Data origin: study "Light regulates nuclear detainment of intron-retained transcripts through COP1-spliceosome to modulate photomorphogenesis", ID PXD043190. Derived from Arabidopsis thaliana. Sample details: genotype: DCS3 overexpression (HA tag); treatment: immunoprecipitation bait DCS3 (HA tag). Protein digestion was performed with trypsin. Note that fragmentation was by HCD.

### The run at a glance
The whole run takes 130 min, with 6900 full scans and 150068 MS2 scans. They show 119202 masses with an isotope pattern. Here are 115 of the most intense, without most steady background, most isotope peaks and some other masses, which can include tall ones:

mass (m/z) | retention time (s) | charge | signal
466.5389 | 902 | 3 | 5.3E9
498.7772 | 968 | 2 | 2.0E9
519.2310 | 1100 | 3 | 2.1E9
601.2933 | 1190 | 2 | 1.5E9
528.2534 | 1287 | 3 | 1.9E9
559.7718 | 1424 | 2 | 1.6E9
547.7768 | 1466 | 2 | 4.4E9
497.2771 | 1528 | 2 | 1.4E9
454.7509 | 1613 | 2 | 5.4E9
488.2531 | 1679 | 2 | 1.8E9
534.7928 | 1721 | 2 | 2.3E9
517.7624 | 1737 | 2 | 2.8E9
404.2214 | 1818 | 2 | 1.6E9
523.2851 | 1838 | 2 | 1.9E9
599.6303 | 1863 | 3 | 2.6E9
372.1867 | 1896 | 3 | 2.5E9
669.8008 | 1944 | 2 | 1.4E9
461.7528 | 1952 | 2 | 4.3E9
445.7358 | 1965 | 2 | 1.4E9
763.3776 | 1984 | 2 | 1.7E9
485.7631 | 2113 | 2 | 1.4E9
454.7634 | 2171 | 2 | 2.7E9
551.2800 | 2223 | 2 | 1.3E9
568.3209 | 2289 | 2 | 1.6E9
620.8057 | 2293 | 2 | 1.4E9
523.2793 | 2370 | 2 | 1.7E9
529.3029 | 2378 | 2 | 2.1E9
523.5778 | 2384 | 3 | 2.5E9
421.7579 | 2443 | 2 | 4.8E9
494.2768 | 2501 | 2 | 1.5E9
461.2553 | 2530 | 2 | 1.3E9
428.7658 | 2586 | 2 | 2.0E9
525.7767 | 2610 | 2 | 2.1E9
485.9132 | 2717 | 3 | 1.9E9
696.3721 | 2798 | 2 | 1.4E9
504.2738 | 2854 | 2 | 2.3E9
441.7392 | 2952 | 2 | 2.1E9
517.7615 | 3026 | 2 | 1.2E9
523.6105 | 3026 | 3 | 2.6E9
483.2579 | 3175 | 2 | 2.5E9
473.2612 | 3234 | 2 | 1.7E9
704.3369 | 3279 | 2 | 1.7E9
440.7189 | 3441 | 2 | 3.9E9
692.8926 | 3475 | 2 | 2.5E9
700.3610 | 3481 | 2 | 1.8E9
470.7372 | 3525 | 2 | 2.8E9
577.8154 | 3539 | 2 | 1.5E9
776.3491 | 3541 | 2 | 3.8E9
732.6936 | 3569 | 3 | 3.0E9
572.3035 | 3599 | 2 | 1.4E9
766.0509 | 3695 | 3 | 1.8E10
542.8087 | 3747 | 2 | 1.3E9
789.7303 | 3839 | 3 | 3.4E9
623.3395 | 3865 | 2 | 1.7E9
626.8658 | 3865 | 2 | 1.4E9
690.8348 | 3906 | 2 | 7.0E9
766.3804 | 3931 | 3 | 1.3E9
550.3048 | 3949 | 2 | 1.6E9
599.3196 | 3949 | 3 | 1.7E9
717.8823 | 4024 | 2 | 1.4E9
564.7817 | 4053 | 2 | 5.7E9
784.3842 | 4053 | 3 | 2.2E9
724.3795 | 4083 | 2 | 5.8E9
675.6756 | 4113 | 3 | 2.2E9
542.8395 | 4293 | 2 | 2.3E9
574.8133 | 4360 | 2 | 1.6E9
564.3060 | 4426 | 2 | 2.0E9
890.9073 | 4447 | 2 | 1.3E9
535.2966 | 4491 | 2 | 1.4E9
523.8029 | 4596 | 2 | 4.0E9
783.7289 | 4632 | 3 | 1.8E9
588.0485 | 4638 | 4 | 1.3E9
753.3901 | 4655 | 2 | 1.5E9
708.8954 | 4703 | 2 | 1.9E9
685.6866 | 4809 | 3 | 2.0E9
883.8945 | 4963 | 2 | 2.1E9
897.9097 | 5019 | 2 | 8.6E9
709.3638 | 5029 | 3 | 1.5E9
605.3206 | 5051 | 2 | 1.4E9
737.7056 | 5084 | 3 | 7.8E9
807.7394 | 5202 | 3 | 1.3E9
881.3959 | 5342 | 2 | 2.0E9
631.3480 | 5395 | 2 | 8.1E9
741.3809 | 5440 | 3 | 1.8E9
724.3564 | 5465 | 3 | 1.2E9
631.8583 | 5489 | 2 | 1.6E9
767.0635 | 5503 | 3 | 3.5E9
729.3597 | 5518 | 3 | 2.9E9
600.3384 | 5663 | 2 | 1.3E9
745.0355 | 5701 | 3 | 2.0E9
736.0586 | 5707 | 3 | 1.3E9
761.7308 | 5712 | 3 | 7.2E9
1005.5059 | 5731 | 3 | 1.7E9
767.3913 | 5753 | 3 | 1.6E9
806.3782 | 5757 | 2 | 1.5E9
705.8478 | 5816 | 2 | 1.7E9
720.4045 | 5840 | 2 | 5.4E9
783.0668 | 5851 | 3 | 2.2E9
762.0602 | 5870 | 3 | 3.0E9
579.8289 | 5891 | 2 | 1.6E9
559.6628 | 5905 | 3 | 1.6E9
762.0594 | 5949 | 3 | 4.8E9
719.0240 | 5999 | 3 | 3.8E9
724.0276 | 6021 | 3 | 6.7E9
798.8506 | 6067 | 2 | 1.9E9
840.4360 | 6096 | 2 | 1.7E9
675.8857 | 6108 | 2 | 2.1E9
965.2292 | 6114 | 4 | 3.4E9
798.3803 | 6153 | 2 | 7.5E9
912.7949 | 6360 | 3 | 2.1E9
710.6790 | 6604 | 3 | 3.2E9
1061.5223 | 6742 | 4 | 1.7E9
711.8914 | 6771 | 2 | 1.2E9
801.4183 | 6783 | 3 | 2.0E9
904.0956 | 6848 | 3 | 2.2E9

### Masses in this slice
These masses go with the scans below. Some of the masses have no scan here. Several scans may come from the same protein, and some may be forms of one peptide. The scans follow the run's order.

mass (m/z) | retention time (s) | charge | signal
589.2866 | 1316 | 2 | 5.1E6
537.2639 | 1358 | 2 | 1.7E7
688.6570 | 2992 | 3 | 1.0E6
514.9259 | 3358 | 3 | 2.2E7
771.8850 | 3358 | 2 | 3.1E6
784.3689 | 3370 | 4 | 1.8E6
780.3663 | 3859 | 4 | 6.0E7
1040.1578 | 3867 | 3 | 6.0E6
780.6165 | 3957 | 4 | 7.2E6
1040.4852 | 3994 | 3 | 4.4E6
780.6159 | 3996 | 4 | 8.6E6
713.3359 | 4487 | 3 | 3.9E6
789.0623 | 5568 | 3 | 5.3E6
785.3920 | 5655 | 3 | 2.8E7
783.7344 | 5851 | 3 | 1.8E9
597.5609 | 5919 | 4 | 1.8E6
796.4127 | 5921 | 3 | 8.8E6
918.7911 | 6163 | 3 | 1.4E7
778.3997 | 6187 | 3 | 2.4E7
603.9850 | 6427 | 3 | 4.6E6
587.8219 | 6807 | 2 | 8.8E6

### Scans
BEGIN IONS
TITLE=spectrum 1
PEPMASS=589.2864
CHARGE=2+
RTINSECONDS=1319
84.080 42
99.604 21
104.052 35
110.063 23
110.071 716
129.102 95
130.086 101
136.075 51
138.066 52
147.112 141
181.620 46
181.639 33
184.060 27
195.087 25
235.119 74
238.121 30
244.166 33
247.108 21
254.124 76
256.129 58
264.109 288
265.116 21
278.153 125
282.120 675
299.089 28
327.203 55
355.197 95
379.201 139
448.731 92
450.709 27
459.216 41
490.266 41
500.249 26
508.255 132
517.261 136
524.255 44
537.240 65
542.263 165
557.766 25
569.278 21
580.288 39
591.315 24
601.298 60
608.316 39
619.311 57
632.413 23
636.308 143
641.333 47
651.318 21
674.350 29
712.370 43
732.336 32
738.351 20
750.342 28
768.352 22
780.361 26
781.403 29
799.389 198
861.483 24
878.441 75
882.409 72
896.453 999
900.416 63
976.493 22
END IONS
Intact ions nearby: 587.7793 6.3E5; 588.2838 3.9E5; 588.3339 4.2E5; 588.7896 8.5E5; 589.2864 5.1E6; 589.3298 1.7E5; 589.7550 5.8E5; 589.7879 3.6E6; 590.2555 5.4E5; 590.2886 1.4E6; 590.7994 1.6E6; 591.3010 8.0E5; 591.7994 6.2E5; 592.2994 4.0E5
Candidate peptides:
  SGHPSAVYTMK (prob. 0.99)
Protein: At2g43770 (At2g43770, O22826)
Assignments: 147.112 (y1), 278.153 (y2), 379.201 (y3), 542.263 (y4), 641.333 (y5), 712.370 (y6), 896.453 (y8), 448.731 (y8^2+), 517.261 (y9^2+), 282.120 (b3), 537.240 (b6), 636.308 (b7), 900.416 (b9), 129.102 (y1-H2O), 130.086 (y1-NH3), 524.255 (y4-H2O), 878.441 (y8-H2O), 508.255 (y9-H2O^2+), 264.109 (b3-H2O), 882.409 (b9-H2O), 254.124 (a3), 608.316 (a7), 580.288 (precursor-H2O^2+), 195.087 (internal GH), 235.119 (internal HP), 247.108 (internal YT-H2O), 256.129 (internal PSA), 265.116 (internal YT), 355.197 (internal PSAV), 619.311 (internal PSAVYT), 84.080 (K-NH3 immonium), 104.052 (M immonium), 110.071 (H immonium), 136.075 (Y immonium)

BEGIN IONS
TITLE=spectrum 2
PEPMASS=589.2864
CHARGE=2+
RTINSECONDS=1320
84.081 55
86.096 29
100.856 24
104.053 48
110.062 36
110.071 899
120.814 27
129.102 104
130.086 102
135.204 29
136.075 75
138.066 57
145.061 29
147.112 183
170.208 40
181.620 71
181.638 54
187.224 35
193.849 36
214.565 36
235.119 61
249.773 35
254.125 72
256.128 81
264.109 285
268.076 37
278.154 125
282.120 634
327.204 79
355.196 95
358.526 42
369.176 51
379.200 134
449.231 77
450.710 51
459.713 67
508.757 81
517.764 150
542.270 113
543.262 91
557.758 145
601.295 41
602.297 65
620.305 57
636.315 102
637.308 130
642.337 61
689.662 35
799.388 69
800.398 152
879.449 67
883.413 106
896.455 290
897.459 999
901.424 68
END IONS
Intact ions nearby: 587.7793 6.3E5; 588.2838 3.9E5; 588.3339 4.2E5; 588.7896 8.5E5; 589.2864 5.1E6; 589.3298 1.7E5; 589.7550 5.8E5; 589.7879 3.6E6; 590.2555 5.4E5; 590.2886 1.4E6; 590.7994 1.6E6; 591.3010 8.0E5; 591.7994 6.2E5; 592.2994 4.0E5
Same precursor as scan 1 and at about the same time. The peaks in common include that scan's b3, b7, y1, y2, y3, y4 and y8.
Candidate peptides:
  SGHPSAVYTMK (prob. 0.99)
Protein: At2g43770 (At2g43770, O22826)
Assignments: 147.112 (y1), 278.154 (y2), 379.200 (y3), 542.270 (y4), 896.455 (y8), 145.061 (b2), 282.120 (b3), 636.315 (b7), 799.388 (b8), 450.710 (b9^2+), 129.102 (y1-H2O), 130.086 (y1-NH3), 508.757 (y9-NH3^2+), 264.109 (b3-H2O), 254.125 (a3), 235.119 (internal HP), 256.128 (internal PSA), 355.196 (internal PSAV), 84.081 (K-NH3 immonium), 104.053 (M immonium), 110.071 (H immonium), 136.075 (Y immonium)

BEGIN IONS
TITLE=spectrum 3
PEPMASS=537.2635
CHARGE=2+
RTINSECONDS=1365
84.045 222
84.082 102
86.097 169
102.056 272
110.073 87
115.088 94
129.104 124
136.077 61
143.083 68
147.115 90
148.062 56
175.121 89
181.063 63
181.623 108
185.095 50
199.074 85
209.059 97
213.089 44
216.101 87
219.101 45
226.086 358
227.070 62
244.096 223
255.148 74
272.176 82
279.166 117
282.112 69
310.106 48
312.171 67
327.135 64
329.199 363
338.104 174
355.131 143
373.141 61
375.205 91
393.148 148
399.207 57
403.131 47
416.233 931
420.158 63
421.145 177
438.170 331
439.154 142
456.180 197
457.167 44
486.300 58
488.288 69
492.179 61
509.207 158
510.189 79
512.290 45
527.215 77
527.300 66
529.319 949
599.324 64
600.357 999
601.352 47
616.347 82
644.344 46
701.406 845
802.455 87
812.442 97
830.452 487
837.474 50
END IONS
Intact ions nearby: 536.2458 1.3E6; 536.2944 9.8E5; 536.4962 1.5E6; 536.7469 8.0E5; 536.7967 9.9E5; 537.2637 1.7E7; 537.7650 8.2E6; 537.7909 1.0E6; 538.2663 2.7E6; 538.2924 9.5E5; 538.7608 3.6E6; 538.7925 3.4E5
Candidate peptides:
  ENETALSGPR (prob. 0.99)
Protein: At2g43770 (At2g43770, O22826)
Assignments: 175.121 (y1), 272.176 (y2), 329.199 (y3), 416.233 (y4), 529.319 (y5), 600.357 (y6), 701.406 (y7), 830.452 (y8), 244.096 (b2), 373.141 (b3), 255.148 (y2-NH3), 312.171 (y3-NH3), 399.207 (y4-NH3), 512.290 (y5-NH3), 812.442 (y8-H2O), 226.086 (b2-H2O), 227.070 (b2-NH3), 355.131 (b3-H2O), 456.180 (b4-H2O), 457.167 (b4-NH3), 527.215 (b5-H2O), 102.056 (a1), 216.101 (a2), 84.045 (E-H2O immonium), 86.097 (L/I immonium)

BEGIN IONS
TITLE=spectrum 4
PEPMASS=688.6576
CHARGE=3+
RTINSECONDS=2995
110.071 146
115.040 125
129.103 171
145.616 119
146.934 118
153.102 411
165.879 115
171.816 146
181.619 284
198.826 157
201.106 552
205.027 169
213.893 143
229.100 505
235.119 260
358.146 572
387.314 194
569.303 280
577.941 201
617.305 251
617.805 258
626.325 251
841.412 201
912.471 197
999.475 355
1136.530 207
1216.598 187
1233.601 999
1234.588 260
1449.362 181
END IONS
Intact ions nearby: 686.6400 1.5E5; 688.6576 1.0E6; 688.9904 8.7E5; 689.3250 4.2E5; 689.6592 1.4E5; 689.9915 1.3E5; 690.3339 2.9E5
Candidate peptides:
  PMEWSTVPHSASQGPGPNGK (prob. 0.90)
Protein: At2g43770 (At2g43770, O22826)
Assignments: 569.303 (y6), 626.325 (y7), 841.412 (y9), 912.471 (y10), 999.475 (y11), 1136.530 (y12), 1233.601 (y13), 617.305 (y13^2+), 229.100 (b2), 358.146 (b3), 129.103 (y1-H2O), 201.106 (a2), 235.119 (internal PH), 110.071 (H immonium), 617.805 (y13^2+ iso1)

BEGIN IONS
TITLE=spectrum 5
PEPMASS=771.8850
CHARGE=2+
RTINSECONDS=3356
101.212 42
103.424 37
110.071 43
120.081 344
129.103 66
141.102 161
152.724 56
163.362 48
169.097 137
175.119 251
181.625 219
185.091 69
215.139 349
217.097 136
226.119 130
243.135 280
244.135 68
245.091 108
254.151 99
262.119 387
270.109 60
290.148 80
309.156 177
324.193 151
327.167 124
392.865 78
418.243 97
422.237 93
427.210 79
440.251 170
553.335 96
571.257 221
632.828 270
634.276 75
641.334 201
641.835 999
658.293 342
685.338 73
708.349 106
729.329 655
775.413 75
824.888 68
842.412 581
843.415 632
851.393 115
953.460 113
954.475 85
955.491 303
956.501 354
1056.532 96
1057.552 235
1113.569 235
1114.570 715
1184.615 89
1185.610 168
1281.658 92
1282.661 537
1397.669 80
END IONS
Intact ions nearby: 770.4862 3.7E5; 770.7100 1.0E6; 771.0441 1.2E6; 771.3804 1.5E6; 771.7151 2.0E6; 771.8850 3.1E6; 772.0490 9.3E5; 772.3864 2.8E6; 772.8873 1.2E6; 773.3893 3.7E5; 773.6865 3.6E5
Candidate peptides:
  FNPAGTLIASGSHDR (prob. 0.99)
Protein: At2g43770 (At2g43770, O22826)
Assignments: 175.119 (y1), 290.148 (y2), 427.210 (y3), 571.257 (y5), 658.293 (y6), 729.329 (y7), 842.412 (y8), 955.491 (y9), 1056.532 (y10), 1113.569 (y11), 1184.615 (y12), 1281.658 (y13), 641.334 (y13^2+), 262.119 (b2), 632.828 (y13-NH3^2+), 245.091 (b2-NH3), 226.119 (internal PAG), 327.167 (internal PAGT), 440.251 (internal PAGTL), 553.335 (internal PAGTLI), 110.071 (H immonium), 120.081 (F immonium), 956.501 (y9 iso1)

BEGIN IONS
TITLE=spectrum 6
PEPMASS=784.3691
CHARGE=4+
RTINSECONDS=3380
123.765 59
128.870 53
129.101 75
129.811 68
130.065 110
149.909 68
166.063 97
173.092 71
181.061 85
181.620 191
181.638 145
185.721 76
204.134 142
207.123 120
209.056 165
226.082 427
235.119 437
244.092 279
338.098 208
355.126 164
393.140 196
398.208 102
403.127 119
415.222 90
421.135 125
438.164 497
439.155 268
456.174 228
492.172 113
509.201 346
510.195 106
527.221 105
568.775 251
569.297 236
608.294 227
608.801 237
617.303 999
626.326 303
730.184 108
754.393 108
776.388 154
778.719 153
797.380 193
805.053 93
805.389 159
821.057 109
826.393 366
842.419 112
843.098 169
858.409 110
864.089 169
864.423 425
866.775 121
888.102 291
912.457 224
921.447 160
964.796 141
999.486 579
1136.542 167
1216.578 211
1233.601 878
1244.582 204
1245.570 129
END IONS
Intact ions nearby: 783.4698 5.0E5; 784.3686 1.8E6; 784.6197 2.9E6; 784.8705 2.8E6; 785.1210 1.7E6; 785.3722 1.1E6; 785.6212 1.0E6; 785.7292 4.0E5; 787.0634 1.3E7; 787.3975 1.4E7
Compared with scan 4, this peptide measures about 1070.50 Da heavier. Shared peaks include scan 4's y6, y7, y10, y11, y12, y13 and y13^2+.
Candidate peptides:
  ENETALSGPRPM[+15.9949]EWSTVPHSASQGPGPNGK (prob. 0.90)
Protein: At2g43770 (At2g43770, O22826)
Assignments: 204.134 (y2), 415.222 (y4), 569.297 (y6), 626.326 (y7), 754.393 (y8), 912.457 (y10), 999.486 (y11), 1136.542 (y12), 568.775 (y12^2+), 1233.601 (y13), 617.303 (y13^2+), 797.380 (y23^3+), 826.393 (y24^3+), 864.089 (y25^3+), 921.447 (y27^3+), 244.092 (b2), 129.101 (y1-H2O), 398.208 (y4-NH3), 1216.578 (y13-NH3), 608.294 (y13-H2O^2+), 226.082 (b2-H2O), 355.126 (b3-H2O), 456.174 (b4-H2O), 173.092 (internal TA), 207.123 (internal PH-CO), 235.119 (internal PH), 608.801 (y13-H2O^2+ iso1), 864.423 (y25^3+ iso1)

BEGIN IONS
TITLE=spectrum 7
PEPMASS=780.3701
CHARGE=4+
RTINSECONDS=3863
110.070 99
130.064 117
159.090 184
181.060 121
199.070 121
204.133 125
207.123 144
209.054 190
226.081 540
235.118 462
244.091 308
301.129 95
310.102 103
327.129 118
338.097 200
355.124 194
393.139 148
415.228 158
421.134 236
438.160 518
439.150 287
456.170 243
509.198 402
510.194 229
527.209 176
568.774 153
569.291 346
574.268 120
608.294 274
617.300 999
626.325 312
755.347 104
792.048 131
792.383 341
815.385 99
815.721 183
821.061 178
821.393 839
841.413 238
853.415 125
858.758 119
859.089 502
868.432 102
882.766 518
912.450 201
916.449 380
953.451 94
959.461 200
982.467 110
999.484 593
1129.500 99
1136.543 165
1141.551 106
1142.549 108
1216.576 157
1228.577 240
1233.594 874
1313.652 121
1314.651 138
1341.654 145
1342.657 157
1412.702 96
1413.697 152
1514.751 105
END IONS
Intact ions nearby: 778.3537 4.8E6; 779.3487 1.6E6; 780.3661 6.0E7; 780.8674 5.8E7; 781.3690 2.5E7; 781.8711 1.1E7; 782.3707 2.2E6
Against scan 6, this peptide measures about 16.00 Da lighter. Shared peaks include that scan's y4, y7, y10, y11, y12, y12^2+, y13 and y13^2+. Shifted by that mass, divided by the ion's charge: that scan's y23^3+ to 792.048, y24^3+ to 821.061, y25^3+ to 858.758.
Candidate peptides:
  ENETALSGPRPMEWSTVPHSASQGPGPNGK (prob. 0.90)
Protein: At2g43770 (At2g43770, O22826)
Assignments: 204.133 (y2), 415.228 (y4), 626.325 (y7), 841.413 (y9), 912.450 (y10), 999.484 (y11), 1136.543 (y12), 568.774 (y12^2+), 1233.594 (y13), 617.300 (y13^2+), 792.048 (y23^3+), 821.061 (y24^3+), 858.758 (y25^3+), 244.091 (b2), 982.467 (y11-NH3), 1216.576 (y13-NH3), 608.294 (y13-H2O^2+), 1314.651 (y14-H2O), 226.081 (b2-H2O), 355.124 (b3-H2O), 456.170 (b4-H2O), 527.209 (b5-H2O), 207.123 (internal PH-CO), 235.118 (internal PH), 110.070 (H immonium), 159.090 (W immonium), 792.383 (y23^3+ iso1)

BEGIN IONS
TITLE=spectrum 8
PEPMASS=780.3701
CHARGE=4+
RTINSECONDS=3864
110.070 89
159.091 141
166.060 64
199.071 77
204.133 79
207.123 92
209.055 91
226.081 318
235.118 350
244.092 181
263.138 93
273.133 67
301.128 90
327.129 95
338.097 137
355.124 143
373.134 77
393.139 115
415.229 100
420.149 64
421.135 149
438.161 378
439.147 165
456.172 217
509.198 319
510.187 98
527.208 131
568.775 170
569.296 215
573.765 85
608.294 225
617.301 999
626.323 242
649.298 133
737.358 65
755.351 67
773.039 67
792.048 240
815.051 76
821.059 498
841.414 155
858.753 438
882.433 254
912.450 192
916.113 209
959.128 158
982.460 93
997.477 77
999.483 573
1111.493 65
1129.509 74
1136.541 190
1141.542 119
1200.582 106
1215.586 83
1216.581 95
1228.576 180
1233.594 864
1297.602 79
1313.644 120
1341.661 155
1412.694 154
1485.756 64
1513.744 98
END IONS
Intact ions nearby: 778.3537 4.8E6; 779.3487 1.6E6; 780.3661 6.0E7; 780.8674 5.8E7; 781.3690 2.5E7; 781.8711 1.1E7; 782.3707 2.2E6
The same precursor as scan 7 and at about the same time. Shared peaks include that scan's y11, y12, y12^2+, y13, y13^2+, y23^3+, y24^3+ and y25^3+.
Candidate peptides:
  ENETALSGPRPMEWSTVPHSASQGPGPNGK (prob. 0.99)
Protein: At2g43770 (At2g43770, O22826)
Assignments: 204.133 (y2), 415.229 (y4), 626.323 (y7), 841.414 (y9), 912.450 (y10), 999.483 (y11), 1136.541 (y12), 568.775 (y12^2+), 1233.594 (y13), 617.301 (y13^2+), 773.039 (y22^3+), 792.048 (y23^3+), 821.059 (y24^3+), 858.753 (y25^3+), 882.433 (y26^3+), 916.113 (y27^3+), 959.128 (y28^3+), 244.092 (b2), 373.134 (b3), 737.358 (y8-NH3), 982.460 (y11-NH3), 1215.586 (y13-H2O), 608.294 (y13-H2O^2+), 226.081 (b2-H2O), 355.124 (b3-H2O), 456.172 (b4-H2O), 527.208 (b5-H2O), 207.123 (internal PH-CO), 235.118 (internal PH), 110.070 (H immonium), 159.091 (W immonium), 1216.581 (y13-H2O iso1)

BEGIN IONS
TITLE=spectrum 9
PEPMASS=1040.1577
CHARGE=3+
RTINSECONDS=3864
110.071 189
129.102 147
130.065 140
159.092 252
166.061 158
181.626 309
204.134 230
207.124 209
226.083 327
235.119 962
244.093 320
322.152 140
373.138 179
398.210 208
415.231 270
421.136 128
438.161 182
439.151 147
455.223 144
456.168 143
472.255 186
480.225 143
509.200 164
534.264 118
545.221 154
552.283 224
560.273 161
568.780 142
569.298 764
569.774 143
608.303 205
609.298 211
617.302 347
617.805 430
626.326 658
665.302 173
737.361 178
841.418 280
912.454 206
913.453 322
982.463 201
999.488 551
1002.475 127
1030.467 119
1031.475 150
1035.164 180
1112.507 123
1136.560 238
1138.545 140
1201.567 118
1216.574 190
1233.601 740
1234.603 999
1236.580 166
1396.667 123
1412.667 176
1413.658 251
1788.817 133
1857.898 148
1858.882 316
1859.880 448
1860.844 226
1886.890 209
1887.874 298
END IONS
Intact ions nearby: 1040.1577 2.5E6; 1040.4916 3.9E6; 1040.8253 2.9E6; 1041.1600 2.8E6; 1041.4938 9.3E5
The same neutral mass as scan 7, at another charge and at about the same time. The peaks in common include scan 7's y7, y9, y10, y11, y12, y12^2+, y13 and y13^2+.
Candidate peptides:
  ENETALSGPRPMEWSTVPHSASQGPGPNGK (prob. 0.90)
Protein: At2g43770 (At2g43770, O22826)
Assignments: 204.134 (y2), 415.231 (y4), 472.255 (y5), 569.298 (y6), 626.326 (y7), 841.418 (y9), 912.454 (y10), 999.488 (y11), 1136.560 (y12), 568.780 (y12^2+), 1233.601 (y13), 617.302 (y13^2+), 244.093 (b2), 373.138 (b3), 545.221 (b5), 1412.667 (b13), 129.102 (y1-H2O), 398.210 (y4-NH3), 455.223 (y5-NH3), 552.283 (y6-NH3), 609.298 (y7-NH3), 737.361 (y8-NH3), 982.463 (y11-NH3), 560.273 (y12-NH3^2+), 1216.574 (y13-NH3), 608.303 (y13-H2O^2+), 226.083 (b2-H2O), 456.168 (b4-H2O), 207.124 (internal PH-CO), 235.119 (internal PH), 322.152 (internal PHS), 480.225 (internal PHSAS), 110.071 (H immonium), 159.092 (W immonium), 617.805 (y13^2+ iso1), 1234.603 (y13 iso1), 1413.658 (b13 iso1)

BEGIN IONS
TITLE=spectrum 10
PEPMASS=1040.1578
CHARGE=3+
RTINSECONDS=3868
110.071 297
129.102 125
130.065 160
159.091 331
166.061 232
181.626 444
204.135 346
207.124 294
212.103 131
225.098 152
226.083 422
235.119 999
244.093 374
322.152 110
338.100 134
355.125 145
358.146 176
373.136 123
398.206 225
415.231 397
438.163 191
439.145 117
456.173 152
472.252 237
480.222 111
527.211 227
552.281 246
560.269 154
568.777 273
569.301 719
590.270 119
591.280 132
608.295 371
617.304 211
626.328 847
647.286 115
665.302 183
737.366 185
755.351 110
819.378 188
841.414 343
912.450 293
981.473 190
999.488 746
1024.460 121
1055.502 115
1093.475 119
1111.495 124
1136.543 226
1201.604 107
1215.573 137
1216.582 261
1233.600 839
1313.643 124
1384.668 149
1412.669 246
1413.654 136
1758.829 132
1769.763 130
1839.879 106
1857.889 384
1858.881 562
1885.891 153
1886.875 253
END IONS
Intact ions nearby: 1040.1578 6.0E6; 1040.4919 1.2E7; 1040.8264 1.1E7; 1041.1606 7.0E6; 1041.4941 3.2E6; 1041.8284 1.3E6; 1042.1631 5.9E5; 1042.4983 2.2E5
Same neutral mass as scan 7, at another charge and at about the same time. The peaks in common include scan 7's y7, y9, y10, y11, y12, y12^2+, y13 and y13^2+.
Candidate peptides:
  ENETALSGPRPMEWSTVPHSASQGPGPNGK (prob. 0.90)
Protein: At2g43770 (At2g43770, O22826)
Assignments: 204.135 (y2), 415.231 (y4), 472.252 (y5), 569.301 (y6), 626.328 (y7), 841.414 (y9), 912.450 (y10), 999.488 (y11), 1136.543 (y12), 568.777 (y12^2+), 1233.600 (y13), 617.304 (y13^2+), 244.093 (b2), 373.136 (b3), 1055.502 (b10), 1885.891 (b17), 129.102 (y1-H2O), 398.206 (y4-NH3), 552.281 (y6-NH3), 737.366 (y8-NH3), 981.473 (y11-H2O), 560.269 (y12-NH3^2+), 1216.582 (y13-NH3), 608.295 (y13-H2O^2+), 226.083 (b2-H2O), 355.125 (b3-H2O), 456.173 (b4-H2O), 527.211 (b5-H2O), 1857.889 (a17), 207.124 (internal PH-CO), 212.103 (internal PN), 225.098 (internal HS), 235.119 (internal PH), 322.152 (internal PHS), 358.146 (internal PME), 480.222 (internal PHSAS), 110.071 (H immonium), 159.091 (W immonium), 1858.881 (a17 iso1)

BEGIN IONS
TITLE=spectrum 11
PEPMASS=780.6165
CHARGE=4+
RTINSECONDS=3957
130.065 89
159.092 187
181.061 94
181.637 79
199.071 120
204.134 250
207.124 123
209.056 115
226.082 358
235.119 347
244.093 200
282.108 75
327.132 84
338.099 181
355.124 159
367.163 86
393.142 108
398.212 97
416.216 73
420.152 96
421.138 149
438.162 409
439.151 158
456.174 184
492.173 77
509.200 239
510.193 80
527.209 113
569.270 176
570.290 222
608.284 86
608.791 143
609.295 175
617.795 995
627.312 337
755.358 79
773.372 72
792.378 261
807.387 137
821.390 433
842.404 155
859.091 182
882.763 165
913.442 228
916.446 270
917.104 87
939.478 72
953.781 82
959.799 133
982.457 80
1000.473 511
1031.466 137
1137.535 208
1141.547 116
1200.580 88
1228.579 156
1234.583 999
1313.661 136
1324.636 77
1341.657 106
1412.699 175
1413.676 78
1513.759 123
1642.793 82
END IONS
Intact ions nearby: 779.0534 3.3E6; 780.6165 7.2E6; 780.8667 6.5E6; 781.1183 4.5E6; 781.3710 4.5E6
Relative to scan 10, this peptide measures about 0.99 Da heavier. Recurring here: that scan's b2 and y2. Shifted by that mass: that scan's y4 to 416.216, y6 to 570.290, y7 to 627.312, y9 to 842.404, y10 to 913.442.
Candidate peptides:
  ENETALSGPRPMEWSTVPHSASQGPGPN[+0.9840]GK (prob. 0.95)
Protein: At2g43770 (At2g43770, O22826)
Assignments: 204.134 (y2), 416.216 (y4), 570.290 (y6), 627.312 (y7), 842.404 (y9), 913.442 (y10), 1000.473 (y11), 1137.535 (y12), 569.270 (y12^2+), 1234.583 (y13), 617.795 (y13^2+), 773.372 (y22^3+), 792.378 (y23^3+), 821.390 (y24^3+), 859.091 (y25^3+), 882.763 (y26^3+), 916.446 (y27^3+), 244.093 (b2), 982.457 (y11-H2O), 608.791 (y13-H2O^2+), 226.082 (b2-H2O), 355.124 (b3-H2O), 456.174 (b4-H2O), 527.209 (b5-H2O), 207.124 (internal PH-CO), 235.119 (internal PH), 327.132 (internal GPN[+0.9840]G), 367.163 (internal PGPN[+0.9840]), 608.284 (internal PHSASQ), 159.092 (W immonium), 609.295 (y13-H2O^2+ iso1)

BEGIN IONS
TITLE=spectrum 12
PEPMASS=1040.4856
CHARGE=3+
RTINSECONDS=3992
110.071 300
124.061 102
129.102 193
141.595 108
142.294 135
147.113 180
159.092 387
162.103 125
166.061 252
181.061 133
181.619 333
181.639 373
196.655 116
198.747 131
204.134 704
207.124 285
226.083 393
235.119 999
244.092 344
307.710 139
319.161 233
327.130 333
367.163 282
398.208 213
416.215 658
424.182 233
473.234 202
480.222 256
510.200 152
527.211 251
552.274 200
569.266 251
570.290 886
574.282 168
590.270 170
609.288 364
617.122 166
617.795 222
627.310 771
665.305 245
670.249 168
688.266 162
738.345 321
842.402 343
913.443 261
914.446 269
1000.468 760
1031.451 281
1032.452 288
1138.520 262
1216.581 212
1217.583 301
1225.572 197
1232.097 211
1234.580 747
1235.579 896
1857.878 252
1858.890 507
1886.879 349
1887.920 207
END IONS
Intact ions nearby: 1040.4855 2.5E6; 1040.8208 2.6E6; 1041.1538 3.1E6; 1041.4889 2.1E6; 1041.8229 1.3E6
The same neutral mass as scan 11, in a different charge state. Recurring here: that scan's y6, y7, y9, y10, y11, y12^2+, y13 and y13^2+.
Candidate peptides:
  ENETALSGPRPMEWSTVPHSASQGPGPN[+0.9840]GK (prob. 0.90)
Protein: At2g43770 (At2g43770, O22826)
Assignments: 147.113 (y1), 204.134 (y2), 319.161 (y3), 416.215 (y4), 473.234 (y5), 570.290 (y6), 627.310 (y7), 842.402 (y9), 913.443 (y10), 1000.468 (y11), 569.266 (y12^2+), 1234.580 (y13), 617.795 (y13^2+), 244.092 (b2), 129.102 (y1-H2O), 738.345 (y8-NH3), 1216.581 (y13-H2O), 609.288 (y13-NH3^2+), 226.083 (b2-H2O), 527.211 (b5-H2O), 207.124 (internal PH-CO), 235.119 (internal PH), 327.130 (internal GPN[+0.9840]G), 367.163 (internal PGPN[+0.9840]), 424.182 (internal PGPN[+0.9840]G), 480.222 (internal PHSAS), 110.071 (H immonium), 159.092 (W immonium), 914.446 (y10 iso1), 1217.583 (y13-H2O iso1), 1235.579 (y13 iso1)

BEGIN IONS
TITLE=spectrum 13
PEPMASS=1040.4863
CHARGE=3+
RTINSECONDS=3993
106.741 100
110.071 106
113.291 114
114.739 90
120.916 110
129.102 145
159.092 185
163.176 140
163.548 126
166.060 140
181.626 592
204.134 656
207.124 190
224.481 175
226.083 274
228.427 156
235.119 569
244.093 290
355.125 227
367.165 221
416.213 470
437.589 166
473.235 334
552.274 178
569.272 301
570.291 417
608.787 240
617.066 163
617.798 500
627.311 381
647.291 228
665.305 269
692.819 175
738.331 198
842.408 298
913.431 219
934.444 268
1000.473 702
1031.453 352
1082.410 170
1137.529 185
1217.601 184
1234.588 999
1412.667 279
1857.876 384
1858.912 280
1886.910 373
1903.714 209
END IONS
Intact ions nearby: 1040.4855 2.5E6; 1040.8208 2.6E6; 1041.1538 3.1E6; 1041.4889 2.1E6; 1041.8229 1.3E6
The same neutral mass as scan 11, in a different charge state. The peaks in common include scan 11's y7, y9, y10, y11, y12, y12^2+, y13 and y13^2+.
Candidate peptides:
  ENETALSGPRPMEWSTVPHSASQGPGPN[+0.9840]GK (prob. 0.90)
Protein: At2g43770 (At2g43770, O22826)
Assignments: 204.134 (y2), 416.213 (y4), 473.235 (y5), 570.291 (y6), 627.311 (y7), 842.408 (y9), 913.431 (y10), 1000.473 (y11), 1137.529 (y12), 569.272 (y12^2+), 1234.588 (y13), 617.798 (y13^2+), 244.093 (b2), 1412.667 (b13), 129.102 (y1-H2O), 738.331 (y8-NH3), 608.787 (y13-H2O^2+), 226.083 (b2-H2O), 355.125 (b3-H2O), 934.444 (b17-H2O^2+), 207.124 (internal PH-CO), 235.119 (internal PH), 367.165 (internal PGPN[+0.9840]), 110.071 (H immonium), 159.092 (W immonium)

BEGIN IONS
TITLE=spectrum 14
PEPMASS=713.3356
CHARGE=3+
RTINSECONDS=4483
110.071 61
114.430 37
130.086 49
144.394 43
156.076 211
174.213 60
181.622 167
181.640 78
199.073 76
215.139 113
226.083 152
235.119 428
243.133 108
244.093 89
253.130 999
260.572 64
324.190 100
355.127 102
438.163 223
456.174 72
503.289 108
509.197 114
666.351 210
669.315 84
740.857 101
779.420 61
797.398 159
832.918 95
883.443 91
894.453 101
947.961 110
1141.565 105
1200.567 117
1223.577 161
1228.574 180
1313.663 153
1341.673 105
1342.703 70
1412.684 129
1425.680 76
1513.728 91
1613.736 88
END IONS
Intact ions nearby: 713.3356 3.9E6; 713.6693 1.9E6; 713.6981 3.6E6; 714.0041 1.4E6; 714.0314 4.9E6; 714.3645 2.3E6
Compared with scan 7, this peptide measures about 980.47 Da lighter. Shared peaks include that scan's b2. Shifted by that mass: scan 7's y12 to 156.076 (y1 here), y13 to 253.130 (y2 here).
Candidate peptides:
  ENETALSGPRPMEWSTVPH (prob. 0.90)
Protein: At2g43770 (At2g43770, O22826)
Assignments: 156.076 (y1), 253.130 (y2), 740.857 (y13^2+), 797.398 (y14^2+), 832.918 (y15^2+), 883.443 (y16^2+), 947.961 (y17^2+), 244.093 (b2), 235.119 (y2-H2O), 226.083 (b2-H2O), 355.127 (b3-H2O), 456.174 (b4-H2O), 110.071 (H immonium)

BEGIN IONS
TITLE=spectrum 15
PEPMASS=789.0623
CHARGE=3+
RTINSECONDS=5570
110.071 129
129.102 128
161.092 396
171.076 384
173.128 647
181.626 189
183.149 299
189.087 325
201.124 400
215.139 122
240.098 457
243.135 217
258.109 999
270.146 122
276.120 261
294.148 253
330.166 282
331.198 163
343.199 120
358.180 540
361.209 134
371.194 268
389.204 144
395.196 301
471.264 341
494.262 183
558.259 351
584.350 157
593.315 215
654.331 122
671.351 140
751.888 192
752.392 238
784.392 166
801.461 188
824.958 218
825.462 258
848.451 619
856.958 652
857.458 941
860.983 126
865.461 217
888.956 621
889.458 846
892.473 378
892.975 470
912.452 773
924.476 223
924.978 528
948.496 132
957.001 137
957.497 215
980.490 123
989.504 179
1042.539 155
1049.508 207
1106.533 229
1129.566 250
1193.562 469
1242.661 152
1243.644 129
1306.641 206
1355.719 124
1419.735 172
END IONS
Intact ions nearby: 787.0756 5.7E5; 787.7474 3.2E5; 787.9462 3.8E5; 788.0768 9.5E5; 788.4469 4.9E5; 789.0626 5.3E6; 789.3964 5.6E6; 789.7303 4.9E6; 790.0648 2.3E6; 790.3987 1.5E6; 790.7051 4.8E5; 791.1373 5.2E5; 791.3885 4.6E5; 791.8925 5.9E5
Candidate peptides:
  TSSLEAPIM[+15.9949]LLSGHPSAVYTM[+15.9949]K (prob. 0.99)
Protein: At2g43770 (At2g43770, O22826)
Assignments: 294.148 (y2), 395.196 (y3), 558.259 (y4), 912.452 (y8), 1049.508 (y9), 1106.533 (y10), 1193.562 (y11), 1306.641 (y12), 1419.735 (y13), 888.956 (y16^2+), 924.476 (y17^2+), 189.087 (b2), 276.120 (b3), 389.204 (b4), 129.102 (y1-H2O), 331.198 (y3-CH4SO), 494.262 (y4-CH4SO), 848.451 (y8-CH4SO), 1042.539 (y10-CH4SO), 1129.566 (y11-CH4SO), 856.958 (y16-CH4SO^2+), 892.473 (y17-CH4SO^2+), 980.490 (y18-NH3^2+), 171.076 (b2-H2O), 258.109 (b3-H2O), 371.194 (b4-H2O), 161.092 (a2), 361.209 (a4), 330.166 (internal SLE), 358.180 (internal PIM[+15.9949]), 471.264 (internal PIM[+15.9949]L), 584.350 (internal PIM[+15.9949]LL), 110.071 (H immonium), 857.458 (y16-CH4SO^2+ iso1), 889.458 (y16^2+ iso1), 892.975 (y17-CH4SO^2+ iso1)

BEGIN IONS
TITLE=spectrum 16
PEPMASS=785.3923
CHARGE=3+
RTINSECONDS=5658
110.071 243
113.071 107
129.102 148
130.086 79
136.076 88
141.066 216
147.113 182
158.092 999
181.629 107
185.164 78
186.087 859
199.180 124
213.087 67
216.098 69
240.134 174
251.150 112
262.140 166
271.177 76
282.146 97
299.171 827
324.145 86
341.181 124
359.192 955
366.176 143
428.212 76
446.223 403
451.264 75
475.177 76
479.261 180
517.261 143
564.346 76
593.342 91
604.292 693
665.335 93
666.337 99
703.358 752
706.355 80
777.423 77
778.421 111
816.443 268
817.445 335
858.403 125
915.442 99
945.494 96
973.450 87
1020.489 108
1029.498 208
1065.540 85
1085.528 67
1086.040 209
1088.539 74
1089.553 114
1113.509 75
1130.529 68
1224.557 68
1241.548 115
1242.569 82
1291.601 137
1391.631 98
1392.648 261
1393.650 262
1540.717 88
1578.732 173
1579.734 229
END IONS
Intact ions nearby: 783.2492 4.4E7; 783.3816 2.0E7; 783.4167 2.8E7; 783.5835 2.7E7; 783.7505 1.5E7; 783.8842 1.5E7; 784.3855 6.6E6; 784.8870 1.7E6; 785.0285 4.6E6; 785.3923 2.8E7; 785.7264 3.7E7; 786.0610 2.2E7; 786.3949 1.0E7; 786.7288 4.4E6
Candidate peptides:
  NAILDLHWTSDGSQIVSASPDK (prob. 0.99)
Protein: At2g43770 (At2g43770, O22826)
Assignments: 147.113 (y1), 262.140 (y2), 359.192 (y3), 446.223 (y4), 517.261 (y5), 604.292 (y6), 703.358 (y7), 816.443 (y8), 186.087 (b2), 299.171 (b3), 777.423 (b7), 129.102 (y1-H2O), 130.086 (y1-NH3), 341.181 (y3-H2O), 428.212 (y4-H2O), 282.146 (b3-NH3), 945.494 (b8-H2O), 1392.648 (b13-H2O), 158.092 (a2), 271.177 (a3), 213.087 (internal PD), 216.098 (internal SQ), 251.150 (internal LH), 324.145 (internal HW), 366.176 (internal DLH), 479.261 (internal LDLH), 110.071 (H immonium), 1393.650 (b13-H2O iso1)

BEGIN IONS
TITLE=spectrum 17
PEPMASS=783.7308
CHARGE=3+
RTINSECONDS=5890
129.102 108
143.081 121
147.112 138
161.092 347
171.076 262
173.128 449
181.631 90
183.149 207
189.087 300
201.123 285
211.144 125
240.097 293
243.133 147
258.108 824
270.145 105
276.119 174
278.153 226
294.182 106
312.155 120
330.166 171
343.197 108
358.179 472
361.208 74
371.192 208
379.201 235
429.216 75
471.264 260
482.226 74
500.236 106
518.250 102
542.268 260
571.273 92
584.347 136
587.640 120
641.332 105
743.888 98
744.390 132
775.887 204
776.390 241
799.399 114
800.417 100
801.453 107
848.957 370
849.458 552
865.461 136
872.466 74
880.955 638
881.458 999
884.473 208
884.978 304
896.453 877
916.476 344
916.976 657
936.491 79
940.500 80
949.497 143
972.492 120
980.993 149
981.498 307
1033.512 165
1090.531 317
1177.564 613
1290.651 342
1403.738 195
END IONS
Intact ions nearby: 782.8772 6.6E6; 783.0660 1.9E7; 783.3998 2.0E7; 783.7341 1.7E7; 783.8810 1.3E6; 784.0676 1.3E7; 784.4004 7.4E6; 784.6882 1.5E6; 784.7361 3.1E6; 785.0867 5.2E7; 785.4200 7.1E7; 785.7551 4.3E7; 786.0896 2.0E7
Compared with scan 15, this peptide measures about 15.99 Da lighter. Shared peaks include scan 15's b2 and b3. Moved by the same mass: that scan's y2 to 278.153, y3 to 379.201, y4 to 542.268, y8 to 896.453, y9 to 1033.512.
Candidate peptides:
  TSSLEAPIM[+15.9949]LLSGHPSAVYTMK (prob. 0.99)
Protein: At2g43770 (At2g43770, O22826)
Assignments: 147.112 (y1), 278.153 (y2), 379.201 (y3), 542.268 (y4), 641.332 (y5), 799.399 (y7), 896.453 (y8), 1033.512 (y9), 1090.531 (y10), 1177.564 (y11), 1290.651 (y12), 1403.738 (y13), 880.955 (y16^2+), 916.476 (y17^2+), 980.993 (y18^2+), 189.087 (b2), 276.119 (b3), 518.250 (b5), 129.102 (y1-H2O), 848.957 (y16-CH4SO^2+), 884.473 (y17-CH4SO^2+), 972.492 (y18-NH3^2+), 171.076 (b2-H2O), 258.108 (b3-H2O), 371.192 (b4-H2O), 500.236 (b5-H2O), 571.273 (b6-H2O), 161.092 (a2), 173.128 (internal SL-CO), 183.149 (internal PI-CO), 201.123 (internal SL), 211.144 (internal PI), 243.133 (internal LE), 312.155 (internal SLE-H2O), 330.166 (internal SLE), 358.179 (internal PIM[+15.9949]), 429.216 (internal APIM[+15.9949]), 471.264 (internal PIM[+15.9949]L), 584.347 (internal PIM[+15.9949]LL), 849.458 (y16-CH4SO^2+ iso1), 881.458 (y16^2+ iso1), 884.978 (y17-CH4SO^2+ iso1), 916.976 (y17^2+ iso1), 981.498 (y18^2+ iso1)

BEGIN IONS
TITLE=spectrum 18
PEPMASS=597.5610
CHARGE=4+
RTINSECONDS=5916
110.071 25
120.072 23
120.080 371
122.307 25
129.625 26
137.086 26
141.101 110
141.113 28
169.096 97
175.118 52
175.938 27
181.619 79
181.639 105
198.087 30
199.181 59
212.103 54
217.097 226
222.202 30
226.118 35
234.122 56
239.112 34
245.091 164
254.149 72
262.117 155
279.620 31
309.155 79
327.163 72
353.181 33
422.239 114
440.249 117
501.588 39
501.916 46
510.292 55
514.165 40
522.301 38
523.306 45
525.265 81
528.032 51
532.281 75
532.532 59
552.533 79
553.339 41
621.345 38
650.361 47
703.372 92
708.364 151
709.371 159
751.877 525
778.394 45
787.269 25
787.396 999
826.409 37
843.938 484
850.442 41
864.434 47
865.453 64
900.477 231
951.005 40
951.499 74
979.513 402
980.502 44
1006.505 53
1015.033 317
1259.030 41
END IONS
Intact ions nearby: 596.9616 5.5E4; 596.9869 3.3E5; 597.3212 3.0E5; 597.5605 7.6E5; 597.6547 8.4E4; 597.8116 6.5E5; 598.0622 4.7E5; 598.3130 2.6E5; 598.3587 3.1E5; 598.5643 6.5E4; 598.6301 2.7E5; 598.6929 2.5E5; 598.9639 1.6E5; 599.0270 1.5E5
Candidate peptides:
  FNPAGTLIASGSHDREIFLWR (prob. 0.99)
Protein: At2g43770 (At2g43770, O22826)
Assignments: 175.118 (y1), 621.345 (y4), 510.292 (y7^2+), 708.364 (y11^2+), 751.877 (y12^2+), 501.588 (y12^3+), 787.396 (y13^2+), 525.265 (y13^3+), 843.938 (y14^2+), 900.477 (y15^2+), 951.005 (y16^2+), 979.513 (y17^2+), 1015.033 (y18^2+), 709.371 (y19^3+), 532.281 (y19^4+), 262.117 (b2), 778.394 (y13-H2O^2+), 245.091 (b2-NH3), 234.122 (a2), 141.101 (internal PA-CO), 169.096 (internal PA), 212.103 (internal NP), 226.118 (internal PAG), 327.163 (internal PAGT), 440.249 (internal PAGTL), 110.071 (H immonium), 120.080 (F immonium), 532.532 (y19^4+ iso1), 951.499 (y16^2+ iso1)

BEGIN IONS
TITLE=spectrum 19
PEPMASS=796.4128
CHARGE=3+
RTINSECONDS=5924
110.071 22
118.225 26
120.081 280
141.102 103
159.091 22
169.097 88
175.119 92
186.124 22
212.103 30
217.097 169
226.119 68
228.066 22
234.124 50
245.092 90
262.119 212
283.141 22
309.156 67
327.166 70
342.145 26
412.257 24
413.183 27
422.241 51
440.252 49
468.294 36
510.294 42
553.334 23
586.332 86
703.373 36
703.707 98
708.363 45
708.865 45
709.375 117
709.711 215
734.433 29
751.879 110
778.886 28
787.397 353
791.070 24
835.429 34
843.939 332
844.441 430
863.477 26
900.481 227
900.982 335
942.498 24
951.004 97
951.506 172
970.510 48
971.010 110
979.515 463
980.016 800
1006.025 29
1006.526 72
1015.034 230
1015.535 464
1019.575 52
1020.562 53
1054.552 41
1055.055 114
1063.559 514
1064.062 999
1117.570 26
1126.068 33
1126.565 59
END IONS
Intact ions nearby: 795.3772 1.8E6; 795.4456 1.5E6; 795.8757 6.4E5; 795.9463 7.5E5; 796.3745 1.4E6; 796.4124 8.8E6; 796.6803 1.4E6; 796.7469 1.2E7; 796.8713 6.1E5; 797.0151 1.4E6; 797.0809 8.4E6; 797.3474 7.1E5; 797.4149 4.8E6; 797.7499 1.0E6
The same neutral mass as scan 18, at another charge and at about the same time. Shared peaks include scan 18's y12^2+, y13^2+, y14^2+, y15^2+, y16^2+, y17^2+, y18^2+ and y19^3+.
Candidate peptides:
  FNPAGTLIASGSHDREIFLWR (prob. 0.99)
Protein: At2g43770 (At2g43770, O22826)
Assignments: 175.119 (y1), 734.433 (y5), 863.477 (y6), 1019.575 (y7), 510.294 (y7^2+), 708.363 (y11^2+), 751.879 (y12^2+), 787.397 (y13^2+), 843.939 (y14^2+), 900.481 (y15^2+), 951.004 (y16^2+), 979.515 (y17^2+), 1015.034 (y18^2+), 1063.559 (y19^2+), 709.375 (y19^3+), 262.119 (b2), 1117.570 (y8-NH3), 778.886 (y13-NH3^2+), 835.429 (y14-NH3^2+), 942.498 (y16-NH3^2+), 970.510 (y17-H2O^2+), 971.010 (y17-NH3^2+), 1006.025 (y18-H2O^2+), 1006.526 (y18-NH3^2+), 1054.552 (y19-H2O^2+), 1055.055 (y19-NH3^2+), 245.092 (b2-NH3), 342.145 (b3-NH3), 413.183 (b4-NH3), 234.124 (a2), 141.102 (internal PA-CO), 169.097 (internal PA), 212.103 (internal NP), 226.119 (internal PAG), 283.141 (internal NPA), 327.166 (internal PAGT), 440.252 (internal PAGTL), 553.334 (internal PAGTLI), 110.071 (H immonium), 120.081 (F immonium), 159.091 (W immonium), 708.865 (y11^2+ iso1), 709.711 (y19^3+ iso1), 844.441 (y14^2+ iso1), 900.982 (y15^2+ iso1), 951.506 (y16^2+ iso1), 980.016 (y17^2+ iso1), 1015.535 (y18^2+ iso1), 1064.062 (y19^2+ iso1)

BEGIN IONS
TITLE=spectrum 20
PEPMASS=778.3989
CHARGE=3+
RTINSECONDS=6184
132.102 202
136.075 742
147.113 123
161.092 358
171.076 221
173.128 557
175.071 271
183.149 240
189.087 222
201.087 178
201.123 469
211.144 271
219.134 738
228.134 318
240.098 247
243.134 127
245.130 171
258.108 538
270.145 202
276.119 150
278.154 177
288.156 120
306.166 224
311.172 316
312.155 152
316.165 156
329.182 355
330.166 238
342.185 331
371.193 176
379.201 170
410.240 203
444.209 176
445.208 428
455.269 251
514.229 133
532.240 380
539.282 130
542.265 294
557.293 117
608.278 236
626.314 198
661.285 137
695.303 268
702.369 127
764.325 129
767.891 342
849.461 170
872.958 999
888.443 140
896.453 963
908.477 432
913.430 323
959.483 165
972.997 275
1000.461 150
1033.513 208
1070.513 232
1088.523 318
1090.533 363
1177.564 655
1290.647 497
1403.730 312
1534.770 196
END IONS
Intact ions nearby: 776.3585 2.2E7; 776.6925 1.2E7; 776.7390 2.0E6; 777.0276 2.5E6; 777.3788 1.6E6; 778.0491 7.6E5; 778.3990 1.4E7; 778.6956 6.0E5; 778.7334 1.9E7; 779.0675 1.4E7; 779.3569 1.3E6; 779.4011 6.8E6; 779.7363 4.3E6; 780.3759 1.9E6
Relative to scan 17, this peptide measures about 16.00 Da lighter. Recurring here: that scan's y3, y4, y8, y9, y10, y11, y12 and y13. Moved by the same mass, divided by the ion's charge: that scan's y16^2+ to 872.958, y17^2+ to 908.477, y18^2+ to 972.997.
Candidate peptides:
  TSSLEAPIMLLSGHPSAVYTMK (prob. 0.99)
Protein: At2g43770 (At2g43770, O22826)
Assignments: 147.113 (y1), 278.154 (y2), 379.201 (y3), 542.265 (y4), 896.453 (y8), 1033.513 (y9), 1090.533 (y10), 1177.564 (y11), 1290.647 (y12), 1403.730 (y13), 702.369 (y13^2+), 872.958 (y16^2+), 908.477 (y17^2+), 972.997 (y18^2+), 189.087 (b2), 276.119 (b3), 171.076 (b2-H2O), 258.108 (b3-H2O), 371.193 (b4-H2O), 161.092 (a2), 173.128 (internal SL-CO), 175.071 (internal SS), 183.149 (internal PI-CO), 201.087 (internal EA), 201.123 (internal SL), 211.144 (internal PI), 243.134 (internal LE), 245.130 (internal IM), 270.145 (internal SSL-H2O), 288.156 (internal SSL), 312.155 (internal SLE-H2O), 330.166 (internal SLE), 342.185 (internal PIM), 455.269 (internal PIML), 136.075 (Y immonium)

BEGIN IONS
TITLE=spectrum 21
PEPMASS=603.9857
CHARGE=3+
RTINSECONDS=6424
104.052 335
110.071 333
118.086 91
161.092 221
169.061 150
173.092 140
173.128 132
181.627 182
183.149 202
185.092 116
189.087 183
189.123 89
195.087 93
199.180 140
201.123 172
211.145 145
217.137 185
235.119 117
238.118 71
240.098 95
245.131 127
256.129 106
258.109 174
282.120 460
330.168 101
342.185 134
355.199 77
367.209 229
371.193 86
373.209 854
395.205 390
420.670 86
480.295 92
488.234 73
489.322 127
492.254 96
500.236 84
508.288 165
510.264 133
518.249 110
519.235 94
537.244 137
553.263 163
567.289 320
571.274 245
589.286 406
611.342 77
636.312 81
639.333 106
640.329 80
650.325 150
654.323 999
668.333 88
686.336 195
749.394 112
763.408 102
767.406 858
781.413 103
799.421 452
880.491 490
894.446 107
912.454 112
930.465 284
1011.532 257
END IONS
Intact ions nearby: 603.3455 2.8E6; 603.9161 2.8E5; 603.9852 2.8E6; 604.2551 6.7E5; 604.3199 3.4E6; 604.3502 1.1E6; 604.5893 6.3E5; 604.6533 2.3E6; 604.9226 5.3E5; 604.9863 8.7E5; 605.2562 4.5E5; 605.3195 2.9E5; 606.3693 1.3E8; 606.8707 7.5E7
Compared with scan 20, this peptide measures about 523.24 Da lighter. The peaks in common include scan 20's b2. Moved by the same mass: scan 20's y8 to 373.209 (y4 here), y9 to 510.264 (y5 here), y10 to 567.289 (y6 here), y11 to 654.323 (y7 here), y12 to 767.406 (y8 here).
Candidate peptides:
  TSSLEAPIMLLSGHPSAV (prob. 0.99)
Protein: At2g43770 (At2g43770, O22826)
Assignments: 118.086 (y1), 189.123 (y2), 373.209 (y4), 510.264 (y5), 567.289 (y6), 654.323 (y7), 767.406 (y8), 880.491 (y9), 1011.532 (y10), 611.342 (y12^2+), 189.087 (b2), 518.249 (b5), 589.286 (b6), 686.336 (b7), 799.421 (b8), 930.465 (b9), 355.199 (y4-H2O), 492.254 (y5-H2O), 636.312 (y7-H2O), 749.394 (y8-H2O), 258.109 (b3-H2O), 371.193 (b4-H2O), 500.236 (b5-H2O), 571.274 (b6-H2O), 668.333 (b7-H2O), 781.413 (b8-H2O), 912.454 (b9-H2O), 161.092 (a2), 173.128 (internal SL-CO), 183.149 (internal PI-CO), 185.092 (internal PS), 195.087 (internal GH), 201.123 (internal SL), 211.145 (internal PI), 217.137 (internal IM-CO), 235.119 (internal HP), 238.118 (internal PSA-H2O), 245.131 (internal IM), 256.129 (internal PSA), 282.120 (internal SGH), 330.168 (internal SLE), 342.185 (internal PIM), 395.205 (internal LSGH), 104.052 (M immonium), 110.071 (H immonium)

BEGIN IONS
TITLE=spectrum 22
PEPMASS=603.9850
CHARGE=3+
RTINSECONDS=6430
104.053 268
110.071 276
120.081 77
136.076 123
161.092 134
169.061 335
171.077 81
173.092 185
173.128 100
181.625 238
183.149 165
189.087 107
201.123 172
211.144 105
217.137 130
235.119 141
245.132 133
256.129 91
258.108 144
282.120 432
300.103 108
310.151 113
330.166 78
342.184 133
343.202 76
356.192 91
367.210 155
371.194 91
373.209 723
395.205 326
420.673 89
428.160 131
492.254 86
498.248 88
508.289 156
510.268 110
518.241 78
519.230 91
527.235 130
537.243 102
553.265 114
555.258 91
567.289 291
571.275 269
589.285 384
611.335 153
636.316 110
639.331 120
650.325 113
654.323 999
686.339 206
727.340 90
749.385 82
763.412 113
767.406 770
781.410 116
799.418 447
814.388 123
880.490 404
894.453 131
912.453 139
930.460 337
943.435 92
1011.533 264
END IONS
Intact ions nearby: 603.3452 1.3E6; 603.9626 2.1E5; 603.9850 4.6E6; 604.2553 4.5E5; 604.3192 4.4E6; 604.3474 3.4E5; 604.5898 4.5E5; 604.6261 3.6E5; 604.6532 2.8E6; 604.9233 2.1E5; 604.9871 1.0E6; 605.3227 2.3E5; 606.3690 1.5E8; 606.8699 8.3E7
Same precursor as scan 21 and at about the same time. Recurring here: that scan's y4, y5, y6, y7, y8, y9, y10 and y12^2+.
Candidate peptides:
  TSSLEAPIMLLSGHPSAV (prob. 0.99)
Protein: At2g43770 (At2g43770, O22826)
Assignments: 373.209 (y4), 510.268 (y5), 567.289 (y6), 654.323 (y7), 767.406 (y8), 880.490 (y9), 1011.533 (y10), 611.335 (y12^2+), 189.087 (b2), 518.241 (b5), 589.285 (b6), 686.339 (b7), 799.418 (b8), 930.460 (b9), 492.254 (y5-H2O), 636.316 (y7-H2O), 171.077 (b2-H2O), 258.108 (b3-H2O), 371.194 (b4-H2O), 571.275 (b6-H2O), 781.410 (b8-H2O), 912.453 (b9-H2O), 161.092 (a2), 173.128 (internal SL-CO), 183.149 (internal PI-CO), 201.123 (internal SL), 211.144 (internal PI), 217.137 (internal IM-CO), 235.119 (internal HP), 245.132 (internal IM), 256.129 (internal PSA), 282.120 (internal SGH), 330.166 (internal SLE), 342.184 (internal PIM), 395.205 (internal LSGH), 104.053 (M immonium), 110.071 (H immonium)

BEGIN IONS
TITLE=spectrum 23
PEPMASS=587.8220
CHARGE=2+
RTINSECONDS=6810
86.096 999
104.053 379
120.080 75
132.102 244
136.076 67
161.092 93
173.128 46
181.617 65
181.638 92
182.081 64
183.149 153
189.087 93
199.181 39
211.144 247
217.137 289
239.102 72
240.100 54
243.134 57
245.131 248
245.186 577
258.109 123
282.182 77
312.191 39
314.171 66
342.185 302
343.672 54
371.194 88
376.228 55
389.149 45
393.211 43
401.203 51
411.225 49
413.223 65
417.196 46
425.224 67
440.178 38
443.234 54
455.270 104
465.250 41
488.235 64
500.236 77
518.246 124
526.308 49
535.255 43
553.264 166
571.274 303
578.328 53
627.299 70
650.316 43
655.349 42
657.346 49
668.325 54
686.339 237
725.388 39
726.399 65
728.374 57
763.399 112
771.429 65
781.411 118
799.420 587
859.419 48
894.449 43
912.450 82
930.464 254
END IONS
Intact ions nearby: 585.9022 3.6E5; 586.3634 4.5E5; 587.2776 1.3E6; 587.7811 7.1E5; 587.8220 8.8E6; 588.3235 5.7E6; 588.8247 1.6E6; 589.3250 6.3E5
Compared with scan 22, the neutral mass is about 635.30 Da lighter. Recurring here: that scan's b2, b5, b7, b8 and b9. Moved by the same mass: that scan's y8 to 132.102 (y1 here), y9 to 245.186 (y2 here), y10 to 376.228 (y3 here).
Candidate peptides:
  TSSLEAPIMLL (prob. 0.99)
Protein: At2g43770 (At2g43770, O22826)
Assignments: 132.102 (y1), 245.186 (y2), 376.228 (y3), 189.087 (b2), 518.246 (b5), 686.339 (b7), 799.420 (b8), 930.464 (b9), 258.109 (b3-H2O), 371.194 (b4-H2O), 500.236 (b5-H2O), 571.274 (b6-H2O), 668.325 (b7-H2O), 781.411 (b8-H2O), 912.450 (b9-H2O), 161.092 (a2), 771.429 (a8), 183.149 (internal PI-CO), 211.144 (internal PI), 217.137 (internal IM-CO), 243.134 (internal LE), 245.131 (internal IM), 282.182 (internal API), 314.171 (internal LEA), 342.185 (internal PIM), 401.203 (internal SLEA), 411.225 (internal LEAP), 413.223 (internal APIM), 417.196 (internal SSLE), 455.270 (internal PIML), 86.096 (L/I immonium), 104.053 (M immonium)

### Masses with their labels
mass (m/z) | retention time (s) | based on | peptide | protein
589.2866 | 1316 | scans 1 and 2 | SGHPSAVYTMK | At2g43770 (O22826)
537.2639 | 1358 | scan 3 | ENETALSGPR | At2g43770 (O22826)
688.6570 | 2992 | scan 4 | PMEWSTVPHSASQGPGPNGK | At2g43770 (O22826)
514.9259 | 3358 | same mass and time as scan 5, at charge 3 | FNPAGTLIASGSHDR | At2g43770 (O22826)
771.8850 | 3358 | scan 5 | FNPAGTLIASGSHDR | At2g43770 (O22826)
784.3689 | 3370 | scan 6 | ENETALSGPRPM[+15.9949]EWSTVPHSASQGPGPNGK | At2g43770 (O22826)
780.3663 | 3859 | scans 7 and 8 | ENETALSGPRPMEWSTVPHSASQGPGPNGK | At2g43770 (O22826)
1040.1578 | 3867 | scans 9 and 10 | ENETALSGPRPMEWSTVPHSASQGPGPNGK | At2g43770 (O22826)
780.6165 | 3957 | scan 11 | ENETALSGPRPMEWSTVPHSASQGPGPN[+0.9840]GK | At2g43770 (O22826)
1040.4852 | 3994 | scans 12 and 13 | ENETALSGPRPMEWSTVPHSASQGPGPN[+0.9840]GK | At2g43770 (O22826)
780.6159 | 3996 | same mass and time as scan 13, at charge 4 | ENETALSGPRPMEWSTVPHSASQGPGPN[+0.9840]GK | At2g43770 (O22826)
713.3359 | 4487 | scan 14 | ENETALSGPRPMEWSTVPH | At2g43770 (O22826)
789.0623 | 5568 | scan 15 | TSSLEAPIM[+15.9949]LLSGHPSAVYTM[+15.9949]K | At2g43770 (O22826)
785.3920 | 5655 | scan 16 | NAILDLHWTSDGSQIVSASPDK | At2g43770 (O22826)
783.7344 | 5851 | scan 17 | TSSLEAPIM[+15.9949]LLSGHPSAVYTMK | At2g43770 (O22826)
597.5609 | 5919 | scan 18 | FNPAGTLIASGSHDREIFLWR | At2g43770 (O22826)
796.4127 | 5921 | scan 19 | FNPAGTLIASGSHDREIFLWR | At2g43770 (O22826)
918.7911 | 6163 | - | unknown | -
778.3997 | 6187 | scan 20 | TSSLEAPIMLLSGHPSAVYTMK | At2g43770 (O22826)
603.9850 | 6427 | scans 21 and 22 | TSSLEAPIMLLSGHPSAV | At2g43770 (O22826)
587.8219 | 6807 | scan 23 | TSSLEAPIMLL | At2g43770 (O22826)

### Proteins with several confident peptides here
- Scans 1, 2, 3, 4, 5, 6, 7, 8, 9, 10, 11, 12, 13, 14, 15, 16, 17, 18, 19, 20, 21, 22 and 23: 11 peptides of At2g43770 (At2g43770, O22826). These scans cover residues 7-36, 39-81 and 97-118 of its 343 residues.